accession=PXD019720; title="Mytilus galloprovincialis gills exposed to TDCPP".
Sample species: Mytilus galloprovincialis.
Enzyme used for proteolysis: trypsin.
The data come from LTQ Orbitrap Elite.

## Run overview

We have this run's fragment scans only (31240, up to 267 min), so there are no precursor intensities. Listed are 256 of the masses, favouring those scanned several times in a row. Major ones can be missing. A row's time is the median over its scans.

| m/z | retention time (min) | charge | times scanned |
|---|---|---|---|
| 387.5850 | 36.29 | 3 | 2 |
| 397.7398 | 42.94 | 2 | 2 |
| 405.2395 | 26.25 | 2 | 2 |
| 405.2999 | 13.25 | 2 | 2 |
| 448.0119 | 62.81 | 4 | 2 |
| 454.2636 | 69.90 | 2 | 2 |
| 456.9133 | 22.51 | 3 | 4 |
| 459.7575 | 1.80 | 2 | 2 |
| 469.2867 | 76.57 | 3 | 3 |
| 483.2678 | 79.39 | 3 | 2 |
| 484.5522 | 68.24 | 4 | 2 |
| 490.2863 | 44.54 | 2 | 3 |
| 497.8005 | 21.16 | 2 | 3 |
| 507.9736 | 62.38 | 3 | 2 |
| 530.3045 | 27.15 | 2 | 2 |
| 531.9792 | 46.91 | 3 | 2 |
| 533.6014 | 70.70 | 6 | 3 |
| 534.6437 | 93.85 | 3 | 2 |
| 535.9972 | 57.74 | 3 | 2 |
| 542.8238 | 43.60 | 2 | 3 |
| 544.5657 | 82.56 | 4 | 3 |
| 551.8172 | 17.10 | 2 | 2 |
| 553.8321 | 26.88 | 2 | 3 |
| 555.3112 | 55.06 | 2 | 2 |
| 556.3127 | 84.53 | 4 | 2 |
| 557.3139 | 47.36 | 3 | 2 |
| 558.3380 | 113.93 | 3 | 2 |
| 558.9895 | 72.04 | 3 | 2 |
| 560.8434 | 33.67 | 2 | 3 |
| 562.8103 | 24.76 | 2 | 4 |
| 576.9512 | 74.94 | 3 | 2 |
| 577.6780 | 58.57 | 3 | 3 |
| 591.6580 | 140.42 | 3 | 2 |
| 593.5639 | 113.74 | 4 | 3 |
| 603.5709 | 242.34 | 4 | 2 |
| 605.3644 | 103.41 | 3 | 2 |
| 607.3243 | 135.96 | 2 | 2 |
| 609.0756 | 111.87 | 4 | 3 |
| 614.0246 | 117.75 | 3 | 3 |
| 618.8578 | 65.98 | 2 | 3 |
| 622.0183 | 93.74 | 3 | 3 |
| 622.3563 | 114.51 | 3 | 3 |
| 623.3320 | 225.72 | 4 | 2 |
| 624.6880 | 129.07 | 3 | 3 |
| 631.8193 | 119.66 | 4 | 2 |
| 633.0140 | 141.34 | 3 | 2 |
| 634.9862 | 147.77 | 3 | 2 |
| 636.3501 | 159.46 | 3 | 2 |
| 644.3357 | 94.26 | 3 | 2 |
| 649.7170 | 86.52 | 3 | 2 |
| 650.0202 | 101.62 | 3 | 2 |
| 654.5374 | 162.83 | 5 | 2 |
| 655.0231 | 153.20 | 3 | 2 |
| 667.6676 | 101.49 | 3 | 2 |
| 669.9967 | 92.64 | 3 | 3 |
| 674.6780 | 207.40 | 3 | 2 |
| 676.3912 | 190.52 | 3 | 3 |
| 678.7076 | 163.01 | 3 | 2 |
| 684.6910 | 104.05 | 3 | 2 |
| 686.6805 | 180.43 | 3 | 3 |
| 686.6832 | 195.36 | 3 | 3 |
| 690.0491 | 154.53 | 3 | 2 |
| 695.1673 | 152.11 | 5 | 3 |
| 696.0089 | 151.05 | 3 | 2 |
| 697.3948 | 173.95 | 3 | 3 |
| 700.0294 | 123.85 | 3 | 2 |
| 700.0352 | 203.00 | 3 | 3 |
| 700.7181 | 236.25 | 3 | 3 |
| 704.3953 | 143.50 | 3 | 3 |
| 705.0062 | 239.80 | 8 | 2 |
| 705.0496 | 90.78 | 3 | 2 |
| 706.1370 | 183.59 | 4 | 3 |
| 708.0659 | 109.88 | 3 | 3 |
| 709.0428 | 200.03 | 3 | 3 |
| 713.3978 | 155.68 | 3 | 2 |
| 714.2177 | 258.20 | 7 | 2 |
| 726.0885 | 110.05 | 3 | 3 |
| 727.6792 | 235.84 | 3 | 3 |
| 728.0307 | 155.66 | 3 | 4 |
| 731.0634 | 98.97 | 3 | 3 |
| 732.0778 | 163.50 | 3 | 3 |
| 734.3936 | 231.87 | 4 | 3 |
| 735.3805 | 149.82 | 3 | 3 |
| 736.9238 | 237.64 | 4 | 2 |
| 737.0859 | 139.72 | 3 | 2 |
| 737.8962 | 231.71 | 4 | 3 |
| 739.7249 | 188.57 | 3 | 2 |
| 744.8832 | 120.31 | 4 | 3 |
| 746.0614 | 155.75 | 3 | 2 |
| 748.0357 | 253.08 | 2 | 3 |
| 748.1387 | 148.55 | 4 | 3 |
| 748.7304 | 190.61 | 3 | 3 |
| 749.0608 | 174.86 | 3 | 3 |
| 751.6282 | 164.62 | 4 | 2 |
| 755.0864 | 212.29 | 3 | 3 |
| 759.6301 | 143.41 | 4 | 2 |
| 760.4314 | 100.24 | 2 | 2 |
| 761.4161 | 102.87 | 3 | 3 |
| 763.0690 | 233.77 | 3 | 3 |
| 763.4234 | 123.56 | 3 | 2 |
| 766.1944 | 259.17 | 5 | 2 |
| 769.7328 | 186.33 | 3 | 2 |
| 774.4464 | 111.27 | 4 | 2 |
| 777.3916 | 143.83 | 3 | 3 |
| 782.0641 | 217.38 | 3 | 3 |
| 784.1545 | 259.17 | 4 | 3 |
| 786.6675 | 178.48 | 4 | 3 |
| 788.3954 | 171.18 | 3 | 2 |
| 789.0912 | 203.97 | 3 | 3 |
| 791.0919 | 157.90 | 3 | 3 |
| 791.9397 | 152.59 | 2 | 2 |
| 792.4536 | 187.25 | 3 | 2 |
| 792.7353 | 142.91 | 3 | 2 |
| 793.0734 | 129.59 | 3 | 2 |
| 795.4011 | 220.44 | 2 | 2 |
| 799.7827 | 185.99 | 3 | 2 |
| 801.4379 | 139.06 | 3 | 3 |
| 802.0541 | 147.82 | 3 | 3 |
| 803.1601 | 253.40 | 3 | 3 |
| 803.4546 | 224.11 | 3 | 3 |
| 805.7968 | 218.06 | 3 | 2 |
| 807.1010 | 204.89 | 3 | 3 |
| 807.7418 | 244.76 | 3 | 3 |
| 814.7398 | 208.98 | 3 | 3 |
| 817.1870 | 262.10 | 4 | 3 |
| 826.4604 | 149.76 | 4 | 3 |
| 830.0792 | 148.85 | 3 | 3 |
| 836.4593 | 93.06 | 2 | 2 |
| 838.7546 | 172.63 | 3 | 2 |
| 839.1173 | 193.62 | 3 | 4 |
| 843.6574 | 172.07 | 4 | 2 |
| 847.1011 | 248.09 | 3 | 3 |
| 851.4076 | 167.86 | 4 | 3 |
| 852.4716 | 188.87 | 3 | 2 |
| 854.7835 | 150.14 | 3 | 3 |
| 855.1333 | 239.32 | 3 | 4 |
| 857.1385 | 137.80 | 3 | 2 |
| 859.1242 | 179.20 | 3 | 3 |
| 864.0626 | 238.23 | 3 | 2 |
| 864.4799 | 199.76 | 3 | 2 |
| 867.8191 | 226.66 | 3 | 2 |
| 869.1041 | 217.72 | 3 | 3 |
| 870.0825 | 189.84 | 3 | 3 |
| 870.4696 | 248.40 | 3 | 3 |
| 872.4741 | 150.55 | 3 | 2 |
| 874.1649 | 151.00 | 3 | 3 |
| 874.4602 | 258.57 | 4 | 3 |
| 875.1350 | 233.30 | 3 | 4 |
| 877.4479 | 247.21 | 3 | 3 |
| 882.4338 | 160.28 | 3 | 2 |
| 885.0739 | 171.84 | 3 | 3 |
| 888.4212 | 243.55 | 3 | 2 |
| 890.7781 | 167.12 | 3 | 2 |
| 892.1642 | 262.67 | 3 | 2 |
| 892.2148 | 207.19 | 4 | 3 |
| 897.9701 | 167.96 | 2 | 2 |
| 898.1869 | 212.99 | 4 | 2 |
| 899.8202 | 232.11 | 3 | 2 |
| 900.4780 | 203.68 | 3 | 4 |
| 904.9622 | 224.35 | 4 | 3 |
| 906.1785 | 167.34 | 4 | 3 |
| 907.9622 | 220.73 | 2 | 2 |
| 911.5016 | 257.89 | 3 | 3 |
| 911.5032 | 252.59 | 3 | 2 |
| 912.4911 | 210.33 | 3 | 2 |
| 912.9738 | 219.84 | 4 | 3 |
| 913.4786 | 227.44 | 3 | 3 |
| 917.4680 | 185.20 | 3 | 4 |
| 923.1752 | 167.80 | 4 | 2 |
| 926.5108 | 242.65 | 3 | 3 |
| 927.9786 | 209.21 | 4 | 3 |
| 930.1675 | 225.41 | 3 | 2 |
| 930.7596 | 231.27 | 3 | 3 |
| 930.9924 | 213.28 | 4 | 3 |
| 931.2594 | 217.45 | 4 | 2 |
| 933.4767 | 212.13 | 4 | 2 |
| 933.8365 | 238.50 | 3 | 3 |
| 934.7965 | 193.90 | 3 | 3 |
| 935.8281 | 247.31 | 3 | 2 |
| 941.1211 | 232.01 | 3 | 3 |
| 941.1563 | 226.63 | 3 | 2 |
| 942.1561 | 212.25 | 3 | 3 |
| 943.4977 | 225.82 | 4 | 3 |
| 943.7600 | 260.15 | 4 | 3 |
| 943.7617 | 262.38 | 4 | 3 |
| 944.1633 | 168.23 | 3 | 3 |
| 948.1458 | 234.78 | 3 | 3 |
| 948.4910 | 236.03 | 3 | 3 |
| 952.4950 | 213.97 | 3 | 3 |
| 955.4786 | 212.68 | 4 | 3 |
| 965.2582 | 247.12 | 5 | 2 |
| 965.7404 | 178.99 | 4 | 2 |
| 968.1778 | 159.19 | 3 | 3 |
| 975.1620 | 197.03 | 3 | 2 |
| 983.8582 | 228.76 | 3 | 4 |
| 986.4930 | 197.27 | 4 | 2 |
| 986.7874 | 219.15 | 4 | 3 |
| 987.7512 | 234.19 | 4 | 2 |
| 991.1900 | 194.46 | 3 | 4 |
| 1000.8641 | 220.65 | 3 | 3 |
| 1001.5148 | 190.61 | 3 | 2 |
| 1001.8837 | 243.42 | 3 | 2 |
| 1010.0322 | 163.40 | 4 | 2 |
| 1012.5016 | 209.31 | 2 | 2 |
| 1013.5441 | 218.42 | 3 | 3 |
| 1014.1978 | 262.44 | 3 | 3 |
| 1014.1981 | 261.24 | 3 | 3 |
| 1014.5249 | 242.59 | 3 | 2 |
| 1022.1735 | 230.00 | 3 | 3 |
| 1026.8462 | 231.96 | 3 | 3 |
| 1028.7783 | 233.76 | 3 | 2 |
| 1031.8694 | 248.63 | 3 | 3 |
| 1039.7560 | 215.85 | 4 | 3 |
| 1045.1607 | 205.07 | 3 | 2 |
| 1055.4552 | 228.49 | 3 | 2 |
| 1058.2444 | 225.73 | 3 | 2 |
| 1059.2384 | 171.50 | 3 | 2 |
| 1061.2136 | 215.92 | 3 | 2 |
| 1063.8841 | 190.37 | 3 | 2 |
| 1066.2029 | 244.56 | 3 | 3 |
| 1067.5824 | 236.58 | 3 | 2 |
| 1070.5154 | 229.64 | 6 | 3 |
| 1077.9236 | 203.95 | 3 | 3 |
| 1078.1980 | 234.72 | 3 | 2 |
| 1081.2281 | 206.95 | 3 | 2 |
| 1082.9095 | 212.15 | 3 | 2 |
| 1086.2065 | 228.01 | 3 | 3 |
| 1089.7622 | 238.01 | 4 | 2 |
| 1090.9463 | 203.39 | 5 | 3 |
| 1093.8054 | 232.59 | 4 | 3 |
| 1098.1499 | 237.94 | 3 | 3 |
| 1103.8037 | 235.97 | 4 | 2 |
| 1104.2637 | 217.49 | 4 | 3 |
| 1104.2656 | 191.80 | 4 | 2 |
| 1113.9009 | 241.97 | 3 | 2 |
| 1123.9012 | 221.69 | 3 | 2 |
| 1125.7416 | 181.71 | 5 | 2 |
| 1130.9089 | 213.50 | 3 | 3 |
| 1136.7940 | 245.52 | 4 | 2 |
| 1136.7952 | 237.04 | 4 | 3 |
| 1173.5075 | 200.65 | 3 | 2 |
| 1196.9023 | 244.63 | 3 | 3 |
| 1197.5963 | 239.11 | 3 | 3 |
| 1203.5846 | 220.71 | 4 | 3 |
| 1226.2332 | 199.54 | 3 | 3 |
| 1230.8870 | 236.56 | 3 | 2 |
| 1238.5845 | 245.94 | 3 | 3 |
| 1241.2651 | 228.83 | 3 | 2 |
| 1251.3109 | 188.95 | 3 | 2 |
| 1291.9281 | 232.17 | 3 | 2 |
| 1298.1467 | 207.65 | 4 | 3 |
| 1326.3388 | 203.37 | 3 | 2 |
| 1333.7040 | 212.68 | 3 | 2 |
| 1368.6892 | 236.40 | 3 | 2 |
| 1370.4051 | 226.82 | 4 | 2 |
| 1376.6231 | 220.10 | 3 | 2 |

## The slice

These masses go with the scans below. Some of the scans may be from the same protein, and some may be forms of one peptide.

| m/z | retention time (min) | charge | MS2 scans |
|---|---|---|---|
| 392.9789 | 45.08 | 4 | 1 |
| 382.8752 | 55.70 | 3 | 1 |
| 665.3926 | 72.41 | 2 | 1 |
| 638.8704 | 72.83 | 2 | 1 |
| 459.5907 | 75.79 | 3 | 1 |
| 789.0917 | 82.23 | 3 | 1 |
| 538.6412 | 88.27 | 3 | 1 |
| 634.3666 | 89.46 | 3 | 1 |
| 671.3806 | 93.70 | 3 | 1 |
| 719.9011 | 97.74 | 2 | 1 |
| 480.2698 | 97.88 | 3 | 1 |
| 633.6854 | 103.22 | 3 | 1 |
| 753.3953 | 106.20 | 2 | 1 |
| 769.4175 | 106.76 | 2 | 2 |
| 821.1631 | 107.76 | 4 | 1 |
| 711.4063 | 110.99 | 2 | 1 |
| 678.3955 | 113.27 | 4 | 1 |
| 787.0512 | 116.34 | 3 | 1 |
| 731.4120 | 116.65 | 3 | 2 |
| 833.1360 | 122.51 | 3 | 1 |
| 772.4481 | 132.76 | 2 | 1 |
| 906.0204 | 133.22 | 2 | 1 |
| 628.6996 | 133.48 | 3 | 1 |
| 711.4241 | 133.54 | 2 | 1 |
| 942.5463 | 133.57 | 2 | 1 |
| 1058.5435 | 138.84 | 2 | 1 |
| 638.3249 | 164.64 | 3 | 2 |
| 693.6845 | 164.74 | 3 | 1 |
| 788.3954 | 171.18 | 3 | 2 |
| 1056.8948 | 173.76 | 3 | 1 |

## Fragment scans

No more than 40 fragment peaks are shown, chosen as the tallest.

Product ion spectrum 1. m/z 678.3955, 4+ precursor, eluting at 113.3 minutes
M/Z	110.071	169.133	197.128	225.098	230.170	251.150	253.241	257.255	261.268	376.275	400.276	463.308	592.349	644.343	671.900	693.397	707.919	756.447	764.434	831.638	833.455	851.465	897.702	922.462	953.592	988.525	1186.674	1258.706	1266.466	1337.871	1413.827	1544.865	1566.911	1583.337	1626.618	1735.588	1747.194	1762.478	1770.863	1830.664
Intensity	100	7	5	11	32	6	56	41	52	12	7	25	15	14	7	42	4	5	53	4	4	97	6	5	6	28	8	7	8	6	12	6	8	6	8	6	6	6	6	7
Ranked matches: {"(tmt)-VAEDK(tmt)IVEAPVLHSATESK(tmt)": "99%"}
Fragment assignments:
376.28	y(1)
463.31	y(2)
592.35	y(3)
693.40	y(4)
764.43	y(5)
851.47	y(6)
988.53	y(7)
400.28	b(2)
644.34	b(4)
671.90	b(8)++
1413.83	b(9)
833.46	y(6)-H2O
169.13	PV-CO internal
197.13	PV internal
225.10	HS internal
251.15	LH internal
110.07	immonium H
230.17	intact tag

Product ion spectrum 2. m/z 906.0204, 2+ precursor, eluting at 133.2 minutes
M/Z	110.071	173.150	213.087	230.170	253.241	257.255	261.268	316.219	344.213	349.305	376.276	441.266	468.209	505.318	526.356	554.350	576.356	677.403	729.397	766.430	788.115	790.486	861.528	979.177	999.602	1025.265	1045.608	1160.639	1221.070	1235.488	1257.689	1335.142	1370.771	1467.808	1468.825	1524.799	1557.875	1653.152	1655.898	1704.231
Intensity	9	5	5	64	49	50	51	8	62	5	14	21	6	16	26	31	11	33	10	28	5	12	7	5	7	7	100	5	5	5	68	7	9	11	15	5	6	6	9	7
Ranked matches: {"(tmt)-NPLPDPSAITAEK(tmt)": "99%"}
Fragment assignments:
376.28	y(1)
505.32	y(2)
576.36	y(3)
677.40	y(4)
790.49	y(5)
861.53	y(6)
1045.61	y(8)
1160.64	y(9)
1257.69	y(10)
1370.77	y(11)
344.21	b(1)
441.27	b(2)
554.35	b(3)
766.43	b(5)
316.22	a(1)
526.36	a(3)
213.09	PD internal
468.21	PDPSA internal
230.17	intact tag

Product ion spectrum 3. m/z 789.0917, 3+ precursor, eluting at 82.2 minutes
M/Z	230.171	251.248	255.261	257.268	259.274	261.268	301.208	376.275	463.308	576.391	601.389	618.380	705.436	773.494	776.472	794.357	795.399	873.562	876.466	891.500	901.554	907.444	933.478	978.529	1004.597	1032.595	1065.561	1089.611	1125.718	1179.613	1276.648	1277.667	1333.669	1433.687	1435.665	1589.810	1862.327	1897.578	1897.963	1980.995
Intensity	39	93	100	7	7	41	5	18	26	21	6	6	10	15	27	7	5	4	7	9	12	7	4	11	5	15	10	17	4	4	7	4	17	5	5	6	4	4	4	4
Ranked matches: {"(tmt)-AK(tmt)DQMGPNSSDAEISK(tmt)": "99%"}
Fragment assignments:
376.28	y(1)
463.31	y(2)
576.39	y(3)
705.44	y(4)
776.47	y(5)
891.50	y(6)
978.53	y(7)
1065.56	y(8)
1179.61	y(9)
1276.65	y(10)
1333.67	y(11)
301.21	b(1)
773.49	b(3)
901.55	b(4)
1032.60	b(5)
1089.61	b(6)
1589.81	b(11)
795.40	b(11)++
1004.60	a(5)
230.17	intact tag

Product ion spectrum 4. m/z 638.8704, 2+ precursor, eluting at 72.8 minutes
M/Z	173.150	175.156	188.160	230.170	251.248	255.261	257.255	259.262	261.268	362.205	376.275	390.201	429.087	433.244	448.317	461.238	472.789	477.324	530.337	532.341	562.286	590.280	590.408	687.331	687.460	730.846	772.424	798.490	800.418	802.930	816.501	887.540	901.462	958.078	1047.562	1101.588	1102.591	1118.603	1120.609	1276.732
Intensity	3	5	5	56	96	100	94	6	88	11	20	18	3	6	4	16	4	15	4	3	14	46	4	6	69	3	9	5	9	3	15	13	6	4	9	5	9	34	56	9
Ranked matches: {"(tmt)-C(cam)AEPLTK(tmt)": "99%"}
Fragment assignments:
376.28	y(1)
477.32	y(2)
590.41	y(3)
687.46	y(4)
816.50	y(5)
887.54	y(6)
390.20	b(1)
461.24	b(2)
590.28	b(3)
687.33	b(4)
800.42	b(5)
901.46	b(6)
798.49	y(5)-H2O
362.21	a(1)
433.24	a(2)
562.29	a(3)
772.42	a(5)
1276.73	precursor
230.17	intact tag

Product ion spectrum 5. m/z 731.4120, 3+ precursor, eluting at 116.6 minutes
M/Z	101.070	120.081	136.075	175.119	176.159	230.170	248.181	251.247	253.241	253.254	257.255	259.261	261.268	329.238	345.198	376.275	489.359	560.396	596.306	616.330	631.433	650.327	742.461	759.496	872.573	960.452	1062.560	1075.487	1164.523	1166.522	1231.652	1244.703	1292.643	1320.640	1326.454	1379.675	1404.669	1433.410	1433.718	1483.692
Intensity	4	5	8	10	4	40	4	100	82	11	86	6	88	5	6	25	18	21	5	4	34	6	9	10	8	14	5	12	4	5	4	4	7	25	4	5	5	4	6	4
Ranked matches: {"(tmt)-DK(tmt)MDNEELQAALK(tmt)": "99%"}
Fragment assignments:
376.28	y(1)
489.36	y(2)
560.40	y(3)
631.43	y(4)
759.50	y(5)
872.57	y(6)
1244.70	y(9)
345.20	b(1)
1062.56	b(5)
596.31	b(6)++
1320.64	b(7)
1433.72	b(8)
742.46	y(5)-NH3
101.07	immonium Q
230.17	intact tag

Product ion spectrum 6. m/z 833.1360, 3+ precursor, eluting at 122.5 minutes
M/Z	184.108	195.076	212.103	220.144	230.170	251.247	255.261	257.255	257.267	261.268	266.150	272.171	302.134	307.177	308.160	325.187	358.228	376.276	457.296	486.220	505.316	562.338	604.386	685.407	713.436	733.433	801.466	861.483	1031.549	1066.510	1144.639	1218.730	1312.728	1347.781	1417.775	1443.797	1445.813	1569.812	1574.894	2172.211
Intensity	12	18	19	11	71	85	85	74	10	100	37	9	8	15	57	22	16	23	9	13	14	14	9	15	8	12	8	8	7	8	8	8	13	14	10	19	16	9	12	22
Ranked matches: {"NPLPSTEAINLEK(tmt)QEVEK(tmt)": "99%"}
Fragment assignments:
376.28	y(1)
505.32	y(2)
604.39	y(3)
733.43	y(4)
861.48	y(5)
1218.73	y(6)
1347.78	y(7)
1574.89	y(9)
212.10	b(2)
325.19	b(3)
195.08	b(2)-NH3
307.18	b(3)-H2O
308.16	b(3)-NH3
184.11	a(2)
302.13	TEA internal
486.22	QEVE internal
230.17	intact tag

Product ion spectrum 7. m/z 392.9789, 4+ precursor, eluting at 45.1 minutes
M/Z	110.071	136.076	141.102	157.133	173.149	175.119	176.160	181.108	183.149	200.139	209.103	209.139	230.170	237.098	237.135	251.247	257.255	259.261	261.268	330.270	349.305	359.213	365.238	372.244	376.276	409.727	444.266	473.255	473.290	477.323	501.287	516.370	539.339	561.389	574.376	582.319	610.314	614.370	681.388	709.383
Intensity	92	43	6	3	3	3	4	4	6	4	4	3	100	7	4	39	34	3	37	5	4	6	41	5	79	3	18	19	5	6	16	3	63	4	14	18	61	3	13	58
Ranked matches: {"(tmt)-ENHVHAIYK(tmt)": "99%"}
Fragment assignments:
376.28	y(1)
539.34	y(2)
359.21	b(1)
473.26	b(2)
610.31	b(3)
709.38	b(4)
582.32	a(3)
681.39	a(4)
181.11	HA-CO internal
209.10	HA internal
209.14	HV-CO internal
237.14	HV internal
110.07	immonium H
136.08	immonium Y
230.17	intact tag

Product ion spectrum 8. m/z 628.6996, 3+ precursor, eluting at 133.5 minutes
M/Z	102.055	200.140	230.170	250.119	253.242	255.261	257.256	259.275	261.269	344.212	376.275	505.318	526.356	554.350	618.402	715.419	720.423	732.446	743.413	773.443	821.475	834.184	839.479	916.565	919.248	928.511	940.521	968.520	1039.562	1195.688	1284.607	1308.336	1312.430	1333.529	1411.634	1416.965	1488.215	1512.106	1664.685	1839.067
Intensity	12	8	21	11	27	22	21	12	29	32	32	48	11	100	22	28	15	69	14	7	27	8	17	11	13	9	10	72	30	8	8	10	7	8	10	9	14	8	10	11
Ranked matches: {"(tmt)-NPLPSTEAINLEK(tmt)": "99%"}
Fragment assignments:
376.28	y(1)
505.32	y(2)
618.40	y(3)
732.45	y(4)
916.57	y(6)
344.21	b(1)
554.35	b(3)
839.48	b(6)
968.52	b(7)
1039.56	b(8)
715.42	y(4)-NH3
720.42	b(5)-H2O
821.48	b(6)-H2O
526.36	a(3)
102.06	immonium E
230.17	intact tag

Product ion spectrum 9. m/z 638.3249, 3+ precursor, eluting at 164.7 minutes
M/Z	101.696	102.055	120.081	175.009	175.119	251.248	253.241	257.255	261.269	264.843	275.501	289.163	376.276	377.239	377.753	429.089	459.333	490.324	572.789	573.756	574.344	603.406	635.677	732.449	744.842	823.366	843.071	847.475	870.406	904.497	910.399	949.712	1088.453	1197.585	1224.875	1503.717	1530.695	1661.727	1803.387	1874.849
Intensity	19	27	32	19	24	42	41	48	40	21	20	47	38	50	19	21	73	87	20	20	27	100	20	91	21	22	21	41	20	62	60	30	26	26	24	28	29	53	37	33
Ranked matches: {"(tmt)-FLLEN(deam)GVSSNFADNR": "90%"}
Fragment assignments:
175.12	y(1)
289.16	y(2)
823.37	y(7)
910.40	y(8)
377.24	b(1)
490.32	b(2)
603.41	b(3)
732.45	b(4)
847.48	b(5)
904.50	b(6)
102.06	immonium E
120.08	immonium F

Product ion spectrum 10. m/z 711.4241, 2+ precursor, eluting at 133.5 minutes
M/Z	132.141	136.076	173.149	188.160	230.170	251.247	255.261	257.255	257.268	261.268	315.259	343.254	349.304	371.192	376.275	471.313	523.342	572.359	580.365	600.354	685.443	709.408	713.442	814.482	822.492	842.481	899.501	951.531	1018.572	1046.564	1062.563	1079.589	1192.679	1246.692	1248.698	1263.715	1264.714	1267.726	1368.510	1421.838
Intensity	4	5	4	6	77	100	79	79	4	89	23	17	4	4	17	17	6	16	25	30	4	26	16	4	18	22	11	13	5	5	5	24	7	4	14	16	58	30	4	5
Ranked matches: {"(tmt)-IQEIEGFK(tmt)": "99%"}
Fragment assignments:
376.28	y(1)
523.34	y(2)
580.37	y(3)
709.41	y(4)
822.49	y(5)
951.53	y(6)
1079.59	y(7)
343.25	b(1)
471.31	b(2)
600.35	b(3)
713.44	b(4)
842.48	b(5)
899.50	b(6)
1046.56	b(7)
1062.56	y(7)-NH3
315.26	a(1)
572.36	a(3)
685.44	a(4)
814.48	a(5)
1018.57	a(7)
1421.84	precursor
371.19	QEI internal
230.17	intact tag

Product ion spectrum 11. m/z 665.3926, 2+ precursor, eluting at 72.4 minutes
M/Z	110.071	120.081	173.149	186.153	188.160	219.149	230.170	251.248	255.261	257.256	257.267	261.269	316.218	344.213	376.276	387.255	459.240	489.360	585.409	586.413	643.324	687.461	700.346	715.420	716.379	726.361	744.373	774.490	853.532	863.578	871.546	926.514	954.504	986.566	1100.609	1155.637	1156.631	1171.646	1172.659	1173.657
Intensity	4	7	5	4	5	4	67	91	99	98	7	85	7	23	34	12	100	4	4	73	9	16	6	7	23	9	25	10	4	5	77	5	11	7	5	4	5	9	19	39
Ranked matches: {"(tmt)-NDPSTPLK(tmt)": "99%"}
Fragment assignments:
376.28	y(1)
489.36	y(2)
586.41	y(3)
687.46	y(4)
774.49	y(5)
871.55	y(6)
986.57	y(7)
344.21	b(1)
459.24	b(2)
643.32	b(4)
744.37	b(5)
954.50	b(7)
853.53	y(6)-H2O
726.36	b(5)-H2O
316.22	a(1)
716.38	a(5)
926.51	a(7)
230.17	intact tag

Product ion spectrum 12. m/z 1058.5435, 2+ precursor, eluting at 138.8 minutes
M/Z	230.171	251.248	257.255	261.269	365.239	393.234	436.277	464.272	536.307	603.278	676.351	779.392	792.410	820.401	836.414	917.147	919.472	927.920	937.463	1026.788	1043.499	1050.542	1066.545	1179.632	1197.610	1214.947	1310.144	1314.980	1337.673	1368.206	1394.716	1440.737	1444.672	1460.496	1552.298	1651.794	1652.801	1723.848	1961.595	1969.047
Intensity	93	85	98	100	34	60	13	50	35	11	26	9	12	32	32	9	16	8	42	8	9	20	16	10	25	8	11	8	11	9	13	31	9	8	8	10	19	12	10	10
Ranked matches: {"(tmt)-YAPDGSVFITGGADC(cam)K(tmt)": "99%"}
Fragment assignments:
536.31	y(2)
779.39	y(5)
836.41	y(6)
937.46	y(7)
1050.54	y(8)
1197.61	y(9)
1440.74	y(12)
1652.80	y(14)
1723.85	y(15)
393.23	b(1)
464.27	b(2)
676.35	b(4)
820.40	b(6)
919.47	b(7)
1066.55	b(8)
1179.63	b(9)
1394.72	b(12)
365.24	a(1)
436.28	a(2)
792.41	a(6)
603.28	PDGSVF internal
230.17	intact tag

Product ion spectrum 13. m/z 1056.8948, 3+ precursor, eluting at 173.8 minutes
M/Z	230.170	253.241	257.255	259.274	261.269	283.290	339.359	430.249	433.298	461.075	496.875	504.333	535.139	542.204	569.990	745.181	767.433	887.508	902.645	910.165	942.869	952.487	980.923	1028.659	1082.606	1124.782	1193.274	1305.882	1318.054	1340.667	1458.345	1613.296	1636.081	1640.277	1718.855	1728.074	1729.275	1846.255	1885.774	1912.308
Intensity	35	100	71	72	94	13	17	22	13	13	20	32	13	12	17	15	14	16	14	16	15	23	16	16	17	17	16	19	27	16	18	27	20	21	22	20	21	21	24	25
Ranked matches: {"(tmt)-EAIAQEK(tmt)TEQELMSGIEGFDAGK(tmt)": "60%", "none of these": "40%"}
Fragment assignments:
433.30	y(2)
504.33	y(3)
952.49	y(7)
1340.67	y(11)
430.25	b(2)
230.17	intact tag

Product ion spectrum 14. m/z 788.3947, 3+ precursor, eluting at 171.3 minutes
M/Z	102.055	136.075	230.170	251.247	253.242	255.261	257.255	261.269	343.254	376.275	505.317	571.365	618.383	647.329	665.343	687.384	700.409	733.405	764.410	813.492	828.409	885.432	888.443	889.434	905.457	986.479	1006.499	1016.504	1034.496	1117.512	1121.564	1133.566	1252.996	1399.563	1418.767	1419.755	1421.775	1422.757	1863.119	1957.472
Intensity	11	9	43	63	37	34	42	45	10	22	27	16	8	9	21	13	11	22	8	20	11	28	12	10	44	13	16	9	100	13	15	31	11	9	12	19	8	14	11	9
Ranked matches: {"(tmt)-FLQDGDEVIMTGYC(cam)EK(tmt)": "98%"}
Fragment assignments:
376.28	y(1)
505.32	y(2)
665.34	y(3)
828.41	y(4)
885.43	y(5)
986.48	y(6)
1117.51	y(7)
618.38	b(3)
733.41	b(4)
905.46	b(6)
1034.50	b(7)
1133.57	b(8)
1006.50	a(7)
102.06	immonium E
136.08	immonium Y
230.17	intact tag

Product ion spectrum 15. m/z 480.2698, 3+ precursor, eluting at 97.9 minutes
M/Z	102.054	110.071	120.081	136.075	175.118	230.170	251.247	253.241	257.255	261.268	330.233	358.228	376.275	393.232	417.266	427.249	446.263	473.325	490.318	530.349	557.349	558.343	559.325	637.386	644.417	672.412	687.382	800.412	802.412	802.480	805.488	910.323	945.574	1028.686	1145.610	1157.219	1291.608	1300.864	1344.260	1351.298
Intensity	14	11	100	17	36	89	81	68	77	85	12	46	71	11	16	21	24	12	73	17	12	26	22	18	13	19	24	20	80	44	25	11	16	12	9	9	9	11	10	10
Ranked matches: {"(tmt)-QSIEDFNK(tmt)": "99%"}
Fragment assignments:
376.28	y(1)
490.32	y(2)
637.39	y(3)
358.23	b(1)
558.34	b(3)
687.38	b(4)
802.41	b(5)
427.25	b(2)-H2O
330.23	a(1)
417.27	a(2)
530.35	a(3)
102.05	immonium E
120.08	immonium F
230.17	intact tag

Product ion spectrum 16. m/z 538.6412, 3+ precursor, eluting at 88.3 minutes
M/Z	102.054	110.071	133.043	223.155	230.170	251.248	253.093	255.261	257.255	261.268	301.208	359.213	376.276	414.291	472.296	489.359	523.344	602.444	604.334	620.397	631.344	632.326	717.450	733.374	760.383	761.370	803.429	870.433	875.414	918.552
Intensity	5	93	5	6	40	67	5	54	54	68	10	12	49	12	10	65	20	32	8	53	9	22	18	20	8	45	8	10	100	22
Ranked matches: {"(tmt)-ALC(cam)GEDHIIK(tmt)": "99%"}
Fragment assignments:
376.28	y(1)
489.36	y(2)
602.44	y(3)
301.21	b(1)
414.29	b(2)
631.34	b(4)
760.38	b(5)
875.41	b(6)
253.09	DH internal
102.05	immonium E
110.07	immonium H
133.04	immonium C(cam)
230.17	intact tag

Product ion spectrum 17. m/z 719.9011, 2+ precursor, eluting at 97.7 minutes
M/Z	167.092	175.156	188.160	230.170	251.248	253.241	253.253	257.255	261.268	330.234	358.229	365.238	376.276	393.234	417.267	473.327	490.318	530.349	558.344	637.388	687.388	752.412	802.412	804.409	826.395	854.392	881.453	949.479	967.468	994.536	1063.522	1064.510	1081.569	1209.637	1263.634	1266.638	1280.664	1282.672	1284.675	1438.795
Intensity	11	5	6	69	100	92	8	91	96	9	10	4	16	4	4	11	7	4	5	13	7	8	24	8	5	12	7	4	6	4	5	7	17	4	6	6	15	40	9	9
Same neutral mass as scan 15, at another charge and at about the same time. The peaks in common include that scan's b(1), b(3), b(4), b(5), y(1), y(2) and y(3).
Ranked matches: {"(tmt)-QSIEDFNK(tmt)": "99%"}
Fragment assignments:
376.28	y(1)
490.32	y(2)
637.39	y(3)
752.41	y(4)
881.45	y(5)
994.54	y(6)
1081.57	y(7)
358.23	b(1)
558.34	b(3)
687.39	b(4)
802.41	b(5)
949.48	b(6)
1063.52	b(7)
330.23	a(1)
417.27	a(2)
530.35	a(3)
1438.80	precursor
230.17	intact tag

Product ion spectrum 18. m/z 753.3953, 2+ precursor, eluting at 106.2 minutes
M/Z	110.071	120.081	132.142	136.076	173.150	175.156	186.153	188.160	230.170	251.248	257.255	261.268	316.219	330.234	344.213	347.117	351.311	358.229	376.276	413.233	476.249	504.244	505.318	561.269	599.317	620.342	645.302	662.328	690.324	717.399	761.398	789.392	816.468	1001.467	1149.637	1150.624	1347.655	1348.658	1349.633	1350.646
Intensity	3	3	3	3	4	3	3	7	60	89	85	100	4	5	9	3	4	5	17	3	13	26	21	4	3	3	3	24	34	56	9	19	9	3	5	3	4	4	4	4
Ranked matches: {"(tmt)-NC(cam)WVPDEK(tmt)": "99%"}
Fragment assignments:
376.28	y(1)
505.32	y(2)
620.34	y(3)
717.40	y(4)
816.47	y(5)
344.21	b(1)
504.24	b(2)
690.32	b(3)
789.39	b(4)
1001.47	b(6)
316.22	a(1)
476.25	a(2)
662.33	a(3)
761.40	a(4)
230.17	intact tag

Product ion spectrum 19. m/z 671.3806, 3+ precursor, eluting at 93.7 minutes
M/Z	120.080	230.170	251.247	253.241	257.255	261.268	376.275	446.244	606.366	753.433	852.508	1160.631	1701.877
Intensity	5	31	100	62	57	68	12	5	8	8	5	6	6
Ranked matches: {"(tmt)-TDK(tmt)GGAGDVFTEK(tmt)": "90%"}
Fragment assignments:
376.28	y(1)
606.37	y(3)
753.43	y(4)
852.51	y(5)
446.24	b(2)
1160.63	b(8)
120.08	immonium F
230.17	intact tag

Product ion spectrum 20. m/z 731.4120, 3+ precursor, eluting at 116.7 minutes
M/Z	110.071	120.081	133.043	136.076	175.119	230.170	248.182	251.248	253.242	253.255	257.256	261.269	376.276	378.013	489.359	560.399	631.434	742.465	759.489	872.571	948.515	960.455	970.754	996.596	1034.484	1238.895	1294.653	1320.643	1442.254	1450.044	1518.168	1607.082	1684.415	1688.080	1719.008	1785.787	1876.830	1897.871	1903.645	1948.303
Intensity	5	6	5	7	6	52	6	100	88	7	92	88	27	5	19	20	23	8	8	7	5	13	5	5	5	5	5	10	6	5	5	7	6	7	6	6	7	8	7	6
The same precursor as scan 5 and at about the same time. The peaks in common include that scan's b(7), y(1), y(2), y(3), y(4), y(5) and y(6).
Ranked matches: {"(tmt)-DK(tmt)MDNEELQAALK(tmt)": "99%"}
Fragment assignments:
376.28	y(1)
489.36	y(2)
560.40	y(3)
631.43	y(4)
759.49	y(5)
872.57	y(6)
948.52	b(4)
1320.64	b(7)
742.47	y(5)-NH3
230.17	intact tag

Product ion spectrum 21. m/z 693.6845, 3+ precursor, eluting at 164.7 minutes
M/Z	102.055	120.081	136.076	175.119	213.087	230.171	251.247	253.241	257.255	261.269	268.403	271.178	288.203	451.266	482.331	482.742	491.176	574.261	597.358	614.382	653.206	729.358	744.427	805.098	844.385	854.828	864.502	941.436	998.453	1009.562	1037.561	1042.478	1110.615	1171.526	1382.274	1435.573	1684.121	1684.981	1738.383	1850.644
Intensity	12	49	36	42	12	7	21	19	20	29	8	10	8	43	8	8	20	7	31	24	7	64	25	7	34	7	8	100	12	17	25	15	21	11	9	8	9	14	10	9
Ranked matches: {"(tmt)-RLDFFETPDYDYLR": "99%"}
Fragment assignments:
175.12	y(1)
288.20	y(2)
451.27	y(3)
729.36	y(5)
844.39	y(6)
941.44	y(7)
1042.48	y(8)
1171.53	y(9)
614.38	b(3)
1037.56	b(6)
271.18	y(2)-NH3
482.33	b(2)-NH3
597.36	b(3)-NH3
744.43	b(4)-NH3
1009.56	a(6)
213.09	PD internal
491.18	PDYD internal
102.06	immonium E
120.08	immonium F
136.08	immonium Y
230.17	intact tag

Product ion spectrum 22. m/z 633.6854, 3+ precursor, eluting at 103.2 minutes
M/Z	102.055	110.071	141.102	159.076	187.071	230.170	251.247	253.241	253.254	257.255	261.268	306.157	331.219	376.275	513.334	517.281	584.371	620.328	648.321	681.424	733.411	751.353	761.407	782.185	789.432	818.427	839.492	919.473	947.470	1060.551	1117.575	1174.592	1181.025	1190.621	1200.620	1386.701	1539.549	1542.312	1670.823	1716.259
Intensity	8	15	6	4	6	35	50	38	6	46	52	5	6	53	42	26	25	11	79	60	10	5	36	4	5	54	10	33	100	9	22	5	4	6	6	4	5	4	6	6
Ranked matches: {"(tmt)-TGEMIGELGTPAHK(tmt)": "99%"}
Fragment assignments:
376.28	y(1)
513.33	y(2)
584.37	y(3)
681.42	y(4)
839.49	y(6)
331.22	b(1)
517.28	b(3)
648.32	b(4)
761.41	b(5)
818.43	b(6)
947.47	b(7)
1060.55	b(8)
1117.58	b(9)
1386.70	b(12)
1200.62	b(10)-H2O
620.33	a(4)
733.41	a(5)
919.47	a(7)
159.08	GT internal
187.07	GE internal
306.16	PAH internal
102.06	immonium E
110.07	immonium H
230.17	intact tag

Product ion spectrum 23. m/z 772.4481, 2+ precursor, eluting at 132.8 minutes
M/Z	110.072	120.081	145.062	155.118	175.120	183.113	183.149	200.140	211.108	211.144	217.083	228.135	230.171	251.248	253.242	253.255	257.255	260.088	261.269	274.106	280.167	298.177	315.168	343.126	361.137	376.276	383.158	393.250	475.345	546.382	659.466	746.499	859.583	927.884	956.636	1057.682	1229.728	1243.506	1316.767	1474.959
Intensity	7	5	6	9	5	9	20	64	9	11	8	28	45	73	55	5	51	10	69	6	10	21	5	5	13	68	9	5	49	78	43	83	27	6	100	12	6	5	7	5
Ranked matches: {"NLSGDTPLSLAVK(tmt)": "99%"}
Fragment assignments:
376.28	y(1)
475.35	y(2)
546.38	y(3)
659.47	y(4)
746.50	y(5)
859.58	y(6)
956.64	y(7)
1057.68	y(8)
1229.73	y(10)
1316.77	y(11)
228.14	b(2)
315.17	b(3)
211.11	b(2)-NH3
200.14	a(2)
145.06	SG internal
183.15	PL-CO internal
211.14	PL internal
217.08	DT internal
260.09	SGD internal
274.11	GDT internal
280.17	PLS-H2O internal
298.18	PLS internal
361.14	SGDT internal
230.17	intact tag

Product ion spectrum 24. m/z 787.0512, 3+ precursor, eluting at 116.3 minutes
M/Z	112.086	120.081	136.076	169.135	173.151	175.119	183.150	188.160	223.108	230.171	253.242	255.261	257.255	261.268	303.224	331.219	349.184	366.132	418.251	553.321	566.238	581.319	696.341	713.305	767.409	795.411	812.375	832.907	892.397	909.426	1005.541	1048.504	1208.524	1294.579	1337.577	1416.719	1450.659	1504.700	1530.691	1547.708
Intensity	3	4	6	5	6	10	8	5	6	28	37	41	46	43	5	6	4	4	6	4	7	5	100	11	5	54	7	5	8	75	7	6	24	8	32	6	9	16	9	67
Ranked matches: {"(tmt)-TSYDVPIEC(cam)RPVFGC(cam)SSR": "99%"}
Fragment assignments:
175.12	y(1)
349.18	y(3)
566.24	y(5)
713.31	y(6)
812.38	y(7)
909.43	y(8)
331.22	b(1)
418.25	b(2)
581.32	b(3)
696.34	b(4)
795.41	b(5)
1005.54	b(7)
892.40	y(8)-NH3
1048.50	y(9)-NH3
1208.52	y(10)-NH3
1337.58	y(11)-NH3
1450.66	y(12)-NH3
1547.71	y(13)-NH3
303.22	a(1)
553.32	a(3)
366.13	SYD internal
112.09	immonium R-NH3
120.08	immonium F
136.08	immonium Y
230.17	intact tag

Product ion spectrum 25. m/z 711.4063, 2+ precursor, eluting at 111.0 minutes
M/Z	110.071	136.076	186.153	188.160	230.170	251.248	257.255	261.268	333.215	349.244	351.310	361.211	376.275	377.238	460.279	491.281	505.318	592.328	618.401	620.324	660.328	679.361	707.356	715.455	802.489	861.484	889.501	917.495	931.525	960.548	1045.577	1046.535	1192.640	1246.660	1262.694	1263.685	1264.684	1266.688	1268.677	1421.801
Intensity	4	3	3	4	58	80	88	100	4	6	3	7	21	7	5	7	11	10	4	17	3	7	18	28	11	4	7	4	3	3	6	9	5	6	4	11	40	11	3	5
Ranked matches: {"(tmt)-FNESLPEK(tmt)": "85%", "(tmt)-FNESPLEK(tmt)": "15%"}
Fragment assignments for the first candidate:
376.28	y(1)
505.32	y(2)
715.46	y(4)
802.49	y(5)
931.53	y(6)
1045.58	y(7)
377.24	b(1)
491.28	b(2)
620.32	b(3)
707.36	b(4)
917.50	b(6)
1046.54	b(7)
349.24	a(1)
592.33	a(3)
679.36	a(4)
889.50	a(6)
1421.80	precursor
230.17	intact tag

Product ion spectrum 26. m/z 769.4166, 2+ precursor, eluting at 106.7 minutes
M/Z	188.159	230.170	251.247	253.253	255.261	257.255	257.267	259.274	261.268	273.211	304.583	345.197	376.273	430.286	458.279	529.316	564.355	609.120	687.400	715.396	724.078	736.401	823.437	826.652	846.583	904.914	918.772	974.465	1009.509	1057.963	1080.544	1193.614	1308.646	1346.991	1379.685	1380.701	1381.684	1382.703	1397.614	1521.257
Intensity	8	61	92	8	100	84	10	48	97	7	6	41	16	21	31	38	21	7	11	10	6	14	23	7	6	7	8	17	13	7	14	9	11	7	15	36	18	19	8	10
Ranked matches: {"(tmt)-DIAWSGDSTK(tmt)": "99%"}
Fragment assignments:
376.27	y(1)
564.36	y(3)
736.40	y(5)
823.44	y(6)
1009.51	y(7)
1080.54	y(8)
1193.61	y(9)
345.20	b(1)
458.28	b(2)
529.32	b(3)
715.40	b(4)
974.47	b(7)
430.29	a(2)
687.40	a(4)
230.17	intact tag

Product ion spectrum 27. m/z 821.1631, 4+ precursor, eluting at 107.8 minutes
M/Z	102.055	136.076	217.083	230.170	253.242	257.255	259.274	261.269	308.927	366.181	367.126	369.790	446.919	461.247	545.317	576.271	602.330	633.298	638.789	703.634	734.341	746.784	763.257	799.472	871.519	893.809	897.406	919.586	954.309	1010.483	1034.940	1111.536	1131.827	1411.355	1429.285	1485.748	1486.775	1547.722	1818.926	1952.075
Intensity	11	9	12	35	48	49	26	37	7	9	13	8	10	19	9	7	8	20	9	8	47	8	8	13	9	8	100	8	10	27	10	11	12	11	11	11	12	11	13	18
Ranked matches: {"(tmt)-GHNK(tmt)PITAMALSEDC(cam)STIYTGDQSAR": "90%"}
Fragment assignments:
461.25	y(4)
576.27	y(5)
633.30	y(6)
734.34	y(7)
897.41	y(8)
1010.48	y(9)
1111.54	y(10)
102.06	immonium E
136.08	immonium Y
230.17	intact tag

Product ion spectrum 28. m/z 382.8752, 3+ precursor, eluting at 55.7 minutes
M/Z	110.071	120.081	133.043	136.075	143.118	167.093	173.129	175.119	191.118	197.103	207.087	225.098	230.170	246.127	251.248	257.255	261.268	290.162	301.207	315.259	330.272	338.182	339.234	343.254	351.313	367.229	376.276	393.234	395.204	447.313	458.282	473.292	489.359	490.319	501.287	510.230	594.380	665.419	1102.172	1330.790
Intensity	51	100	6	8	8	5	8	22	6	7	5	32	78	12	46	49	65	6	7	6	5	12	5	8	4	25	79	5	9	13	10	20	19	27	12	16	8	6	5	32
Ranked matches: {"HSIGDFNK(tmt)": "99%"}
Fragment assignments:
376.28	y(1)
490.32	y(2)
225.10	b(2)
338.18	b(3)
395.20	b(4)
510.23	b(5)
473.29	y(2)-NH3
207.09	b(2)-H2O
197.10	a(2)
110.07	immonium H
120.08	immonium F
230.17	intact tag

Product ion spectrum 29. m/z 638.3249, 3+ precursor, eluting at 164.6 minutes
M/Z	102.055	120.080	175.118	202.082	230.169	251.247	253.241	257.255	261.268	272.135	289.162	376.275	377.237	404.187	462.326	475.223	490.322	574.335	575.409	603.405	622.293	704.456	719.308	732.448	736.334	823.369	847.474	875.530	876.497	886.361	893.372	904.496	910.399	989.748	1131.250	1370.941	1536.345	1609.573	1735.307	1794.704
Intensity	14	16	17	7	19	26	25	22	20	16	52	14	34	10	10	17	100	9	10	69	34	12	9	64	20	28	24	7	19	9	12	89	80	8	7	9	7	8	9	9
Same precursor as scan 9 and at about the same time. The peaks in common include scan 9's b(3), b(4), b(5), b(6), y(1), y(2), y(7) and y(8).
Ranked matches: {"(tmt)-FLLEN(deam)GVSSNFADNR": "90%"}
Fragment assignments:
175.12	y(1)
289.16	y(2)
404.19	y(3)
475.22	y(4)
622.29	y(5)
736.33	y(6)
823.37	y(7)
910.40	y(8)
377.24	b(1)
490.32	b(2)
603.41	b(3)
732.45	b(4)
847.47	b(5)
904.50	b(6)
272.14	y(2)-NH3
719.31	y(6)-NH3
893.37	y(8)-NH3
462.33	a(2)
575.41	a(3)
704.46	a(4)
876.50	a(6)
202.08	SN internal
102.06	immonium E
120.08	immonium F
230.17	intact tag

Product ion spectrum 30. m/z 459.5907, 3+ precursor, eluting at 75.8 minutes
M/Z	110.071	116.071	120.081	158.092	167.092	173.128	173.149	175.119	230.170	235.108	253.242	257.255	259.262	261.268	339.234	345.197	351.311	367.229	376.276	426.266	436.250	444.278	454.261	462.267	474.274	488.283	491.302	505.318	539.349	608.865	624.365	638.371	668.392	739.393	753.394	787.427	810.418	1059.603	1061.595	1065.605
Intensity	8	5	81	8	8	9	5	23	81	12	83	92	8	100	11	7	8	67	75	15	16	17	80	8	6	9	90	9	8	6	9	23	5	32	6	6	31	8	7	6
Ranked matches: {"(tmt)-HSIGDFN(deam)K(tmt)": "99%"}
Fragment assignments:
376.28	y(1)
491.30	y(2)
638.37	y(3)
753.39	y(4)
810.42	y(5)
367.23	b(1)
454.26	b(2)
624.37	b(4)
739.39	b(5)
474.27	y(2)-NH3
436.25	b(2)-H2O
339.23	a(1)
426.27	a(2)
539.35	a(3)
110.07	immonium H
120.08	immonium F
230.17	intact tag

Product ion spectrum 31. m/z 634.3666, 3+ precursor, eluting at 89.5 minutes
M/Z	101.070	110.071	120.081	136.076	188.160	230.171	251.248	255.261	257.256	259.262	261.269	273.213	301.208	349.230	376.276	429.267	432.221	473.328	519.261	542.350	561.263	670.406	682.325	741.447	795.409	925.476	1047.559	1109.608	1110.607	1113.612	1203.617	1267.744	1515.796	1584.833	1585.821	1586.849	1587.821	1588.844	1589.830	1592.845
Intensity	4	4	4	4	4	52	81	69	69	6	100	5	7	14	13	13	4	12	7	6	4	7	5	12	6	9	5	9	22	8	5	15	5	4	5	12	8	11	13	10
Ranked matches: {"(tmt)-AQLQALK(tmt)EEQER": "90%"}
Fragment assignments:
432.22	y(3)
561.26	y(4)
1047.56	y(6)
301.21	b(1)
429.27	b(2)
542.35	b(3)
670.41	b(4)
741.45	b(5)
273.21	a(1)
101.07	immonium Q
230.17	intact tag

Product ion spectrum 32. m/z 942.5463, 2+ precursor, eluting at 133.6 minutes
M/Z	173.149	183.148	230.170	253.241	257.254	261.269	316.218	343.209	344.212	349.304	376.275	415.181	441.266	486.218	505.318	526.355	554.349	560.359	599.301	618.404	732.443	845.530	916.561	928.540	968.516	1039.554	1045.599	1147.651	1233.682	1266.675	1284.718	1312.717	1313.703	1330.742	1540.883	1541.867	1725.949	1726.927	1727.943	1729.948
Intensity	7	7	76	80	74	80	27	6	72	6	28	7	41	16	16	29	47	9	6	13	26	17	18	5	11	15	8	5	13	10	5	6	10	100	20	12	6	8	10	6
Same neutral mass as scan 8, in a different charge state and at about the same time. The peaks in common include scan 8's b(3), b(7), b(8), y(1), y(2), y(3), y(4) and y(6).
Ranked matches: {"(tmt)-NPLPSTEAINLEK(tmt)": "99%"}
Fragment assignments:
376.28	y(1)
505.32	y(2)
618.40	y(3)
732.44	y(4)
845.53	y(5)
916.56	y(6)
1045.60	y(7)
1233.68	y(9)
1330.74	y(10)
1540.88	y(12)
344.21	b(1)
441.27	b(2)
554.35	b(3)
968.52	b(7)
1039.55	b(8)
1266.68	b(10)
1312.72	y(10)-H2O
1313.70	y(10)-NH3
316.22	a(1)
526.36	a(3)
415.18	PSTE internal
486.22	PSTEA internal
599.30	PSTEAI internal
230.17	intact tag

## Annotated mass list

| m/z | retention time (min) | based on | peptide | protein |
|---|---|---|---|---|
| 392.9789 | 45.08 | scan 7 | (tmt)-ENHVHAIYK(tmt) | Poly [ADP-ribose] polymerase (A0A8B6CYA7) |
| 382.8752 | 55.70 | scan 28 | HSIGDFNK(tmt) | Thymosin beta (A0A8B6DFA7) |
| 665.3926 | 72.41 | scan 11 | (tmt)-NDPSTPLK(tmt) | Actin-interacting protein 1 (A0A8B6HDB4) |
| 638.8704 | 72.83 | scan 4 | (tmt)-C(cam)AEPLTK(tmt) | Protein FAM136A (A0A8B6EIP6) |
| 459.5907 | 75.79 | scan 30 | (tmt)-HSIGDFN(deam)K(tmt) | Thymosin beta (A0A8B6DFA7) |
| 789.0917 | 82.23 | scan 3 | (tmt)-AK(tmt)DQMGPNSSDAEISK(tmt) | Protein FAM136A (A0A8B6EIP6) |
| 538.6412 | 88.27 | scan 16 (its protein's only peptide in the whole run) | (tmt)-ALC(cam)GEDHIIK(tmt) | TAR DNA-binding protein 43 (A0A8B6BXQ6) (rests on one peptide) |
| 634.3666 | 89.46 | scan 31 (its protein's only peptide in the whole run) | (tmt)-AQLQALK(tmt)EEQER | Translation initiation factor 5B (A0A8B6DLN3) (rests on one peptide) |
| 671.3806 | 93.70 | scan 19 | (tmt)-TDK(tmt)GGAGDVFTEK(tmt) | Poly [ADP-ribose] polymerase (A0A8B6CYA7) |
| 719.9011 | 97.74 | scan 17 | (tmt)-QSIEDFNK(tmt) | Thymosin beta (A0A8B6DFA7) |
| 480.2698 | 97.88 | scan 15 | (tmt)-QSIEDFNK(tmt) | Thymosin beta (A0A8B6DFA7) |
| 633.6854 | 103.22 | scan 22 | (tmt)-TGEMIGELGTPAHK(tmt) | Actin-interacting protein 1 (A0A8B6HDB4) |
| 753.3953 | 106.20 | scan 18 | (tmt)-NC(cam)WVPDEK(tmt) | Myosin heavy chain 6/7 (A0A8B6GIC2) |
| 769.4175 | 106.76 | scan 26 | (tmt)-DIAWSGDSTK(tmt) | Actin-interacting protein 1 (A0A8B6HDB4) |
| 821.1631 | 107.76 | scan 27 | (tmt)-GHNK(tmt)PITAMALSEDC(cam)STIYTGDQSAR | Actin-interacting protein 1 (A0A8B6HDB4) |
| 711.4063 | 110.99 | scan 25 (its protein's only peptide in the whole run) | (tmt)-FNESLPEK(tmt) | C-type lectin domain-containing protein (A0A8B6D4X5) (rests on one peptide) |
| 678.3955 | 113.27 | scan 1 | (tmt)-VAEDK(tmt)IVEAPVLHSATESK(tmt) | Poly [ADP-ribose] polymerase (A0A8B6CYA7) |
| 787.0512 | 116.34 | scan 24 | (tmt)-TSYDVPIEC(cam)RPVFGC(cam)SSR | a variant or close relative of Uncharacterized protein (A0A8B6E653) |
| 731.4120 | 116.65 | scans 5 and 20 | (tmt)-DK(tmt)MDNEELQAALK(tmt) | Poly [ADP-ribose] polymerase (A0A8B6CYA7) |
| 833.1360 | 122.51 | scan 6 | NPLPSTEAINLEK(tmt)QEVEK(tmt) | Thymosin beta (A0A8B6DFA7) |
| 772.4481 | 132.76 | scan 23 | NLSGDTPLSLAVK(tmt) | Poly [ADP-ribose] polymerase (A0A8B6CYA7) |
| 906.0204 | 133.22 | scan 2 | (tmt)-NPLPDPSAITAEK(tmt) | Thymosin beta (A0A8B6DFA7) |
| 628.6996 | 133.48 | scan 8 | (tmt)-NPLPSTEAINLEK(tmt) | Thymosin beta (A0A8B6DFA7) |
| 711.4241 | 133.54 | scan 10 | (tmt)-IQEIEGFK(tmt) | Thymosin beta (A0A8B6DFA7) |
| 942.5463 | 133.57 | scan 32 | (tmt)-NPLPSTEAINLEK(tmt) | Thymosin beta (A0A8B6DFA7) |
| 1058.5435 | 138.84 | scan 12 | (tmt)-YAPDGSVFITGGADC(cam)K(tmt) | Actin-interacting protein 1 (A0A8B6HDB4) |
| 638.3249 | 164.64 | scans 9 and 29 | (tmt)-FLLEN(deam)GVSSNFADNR | Poly [ADP-ribose] polymerase (A0A8B6CYA7) |
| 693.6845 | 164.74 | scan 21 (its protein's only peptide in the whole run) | (tmt)-RLDFFETPDYDYLR | non-specific serine/threonine protein kinase (A0A8B6FEU8) (rests on one peptide) |
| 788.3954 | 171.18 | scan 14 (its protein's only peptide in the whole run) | (tmt)-FLQDGDEVIMTGYC(cam)EK(tmt) | Fumarylacetoacetase (A0A8B6HBA9) (rests on one peptide) |
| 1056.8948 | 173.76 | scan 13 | (tmt)-EAIAQEK(tmt)TEQELMSGIEGFDAGK(tmt) (uncertain) | Thymosin beta (A0A8B6DFA7), if the peptide is right |

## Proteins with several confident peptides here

- Scans 1, 5, 7, 9, 19, 20, 23 and 29: 6 peptides of Poly [ADP-ribose] polymerase (MGAL_10B032600, A0A8B6CYA7). These scans cover residues 145-157, 570-582, 661-673, 699-717, 1189-1203 and 1799-1807 of its 1988 residues.
- Scans 2, 6, 8, 10, 15, 17, 28, 30 and 32: 6 peptides of Thymosin beta (MGAL_10B004180, A0A8B6DFA7). These scans cover residues 73-85, 92-99, 130-137 and 149-174 of its 240 residues. Scan 13 may belong here too.
- Scans 3 and 4: 2 peptides of Protein FAM136A (MGAL_10B013785, A0A8B6EIP6). These scans cover residues 36-42 and 69-84 of its 121 residues.
- Scans 11, 12, 22, 26 and 27: 5 peptides of Actin-interacting protein 1 (MGAL_10B076930, A0A8B6HDB4). These scans cover residues 108-117, 198-213, 221-234, 307-314 and 318-343 of its 599 residues.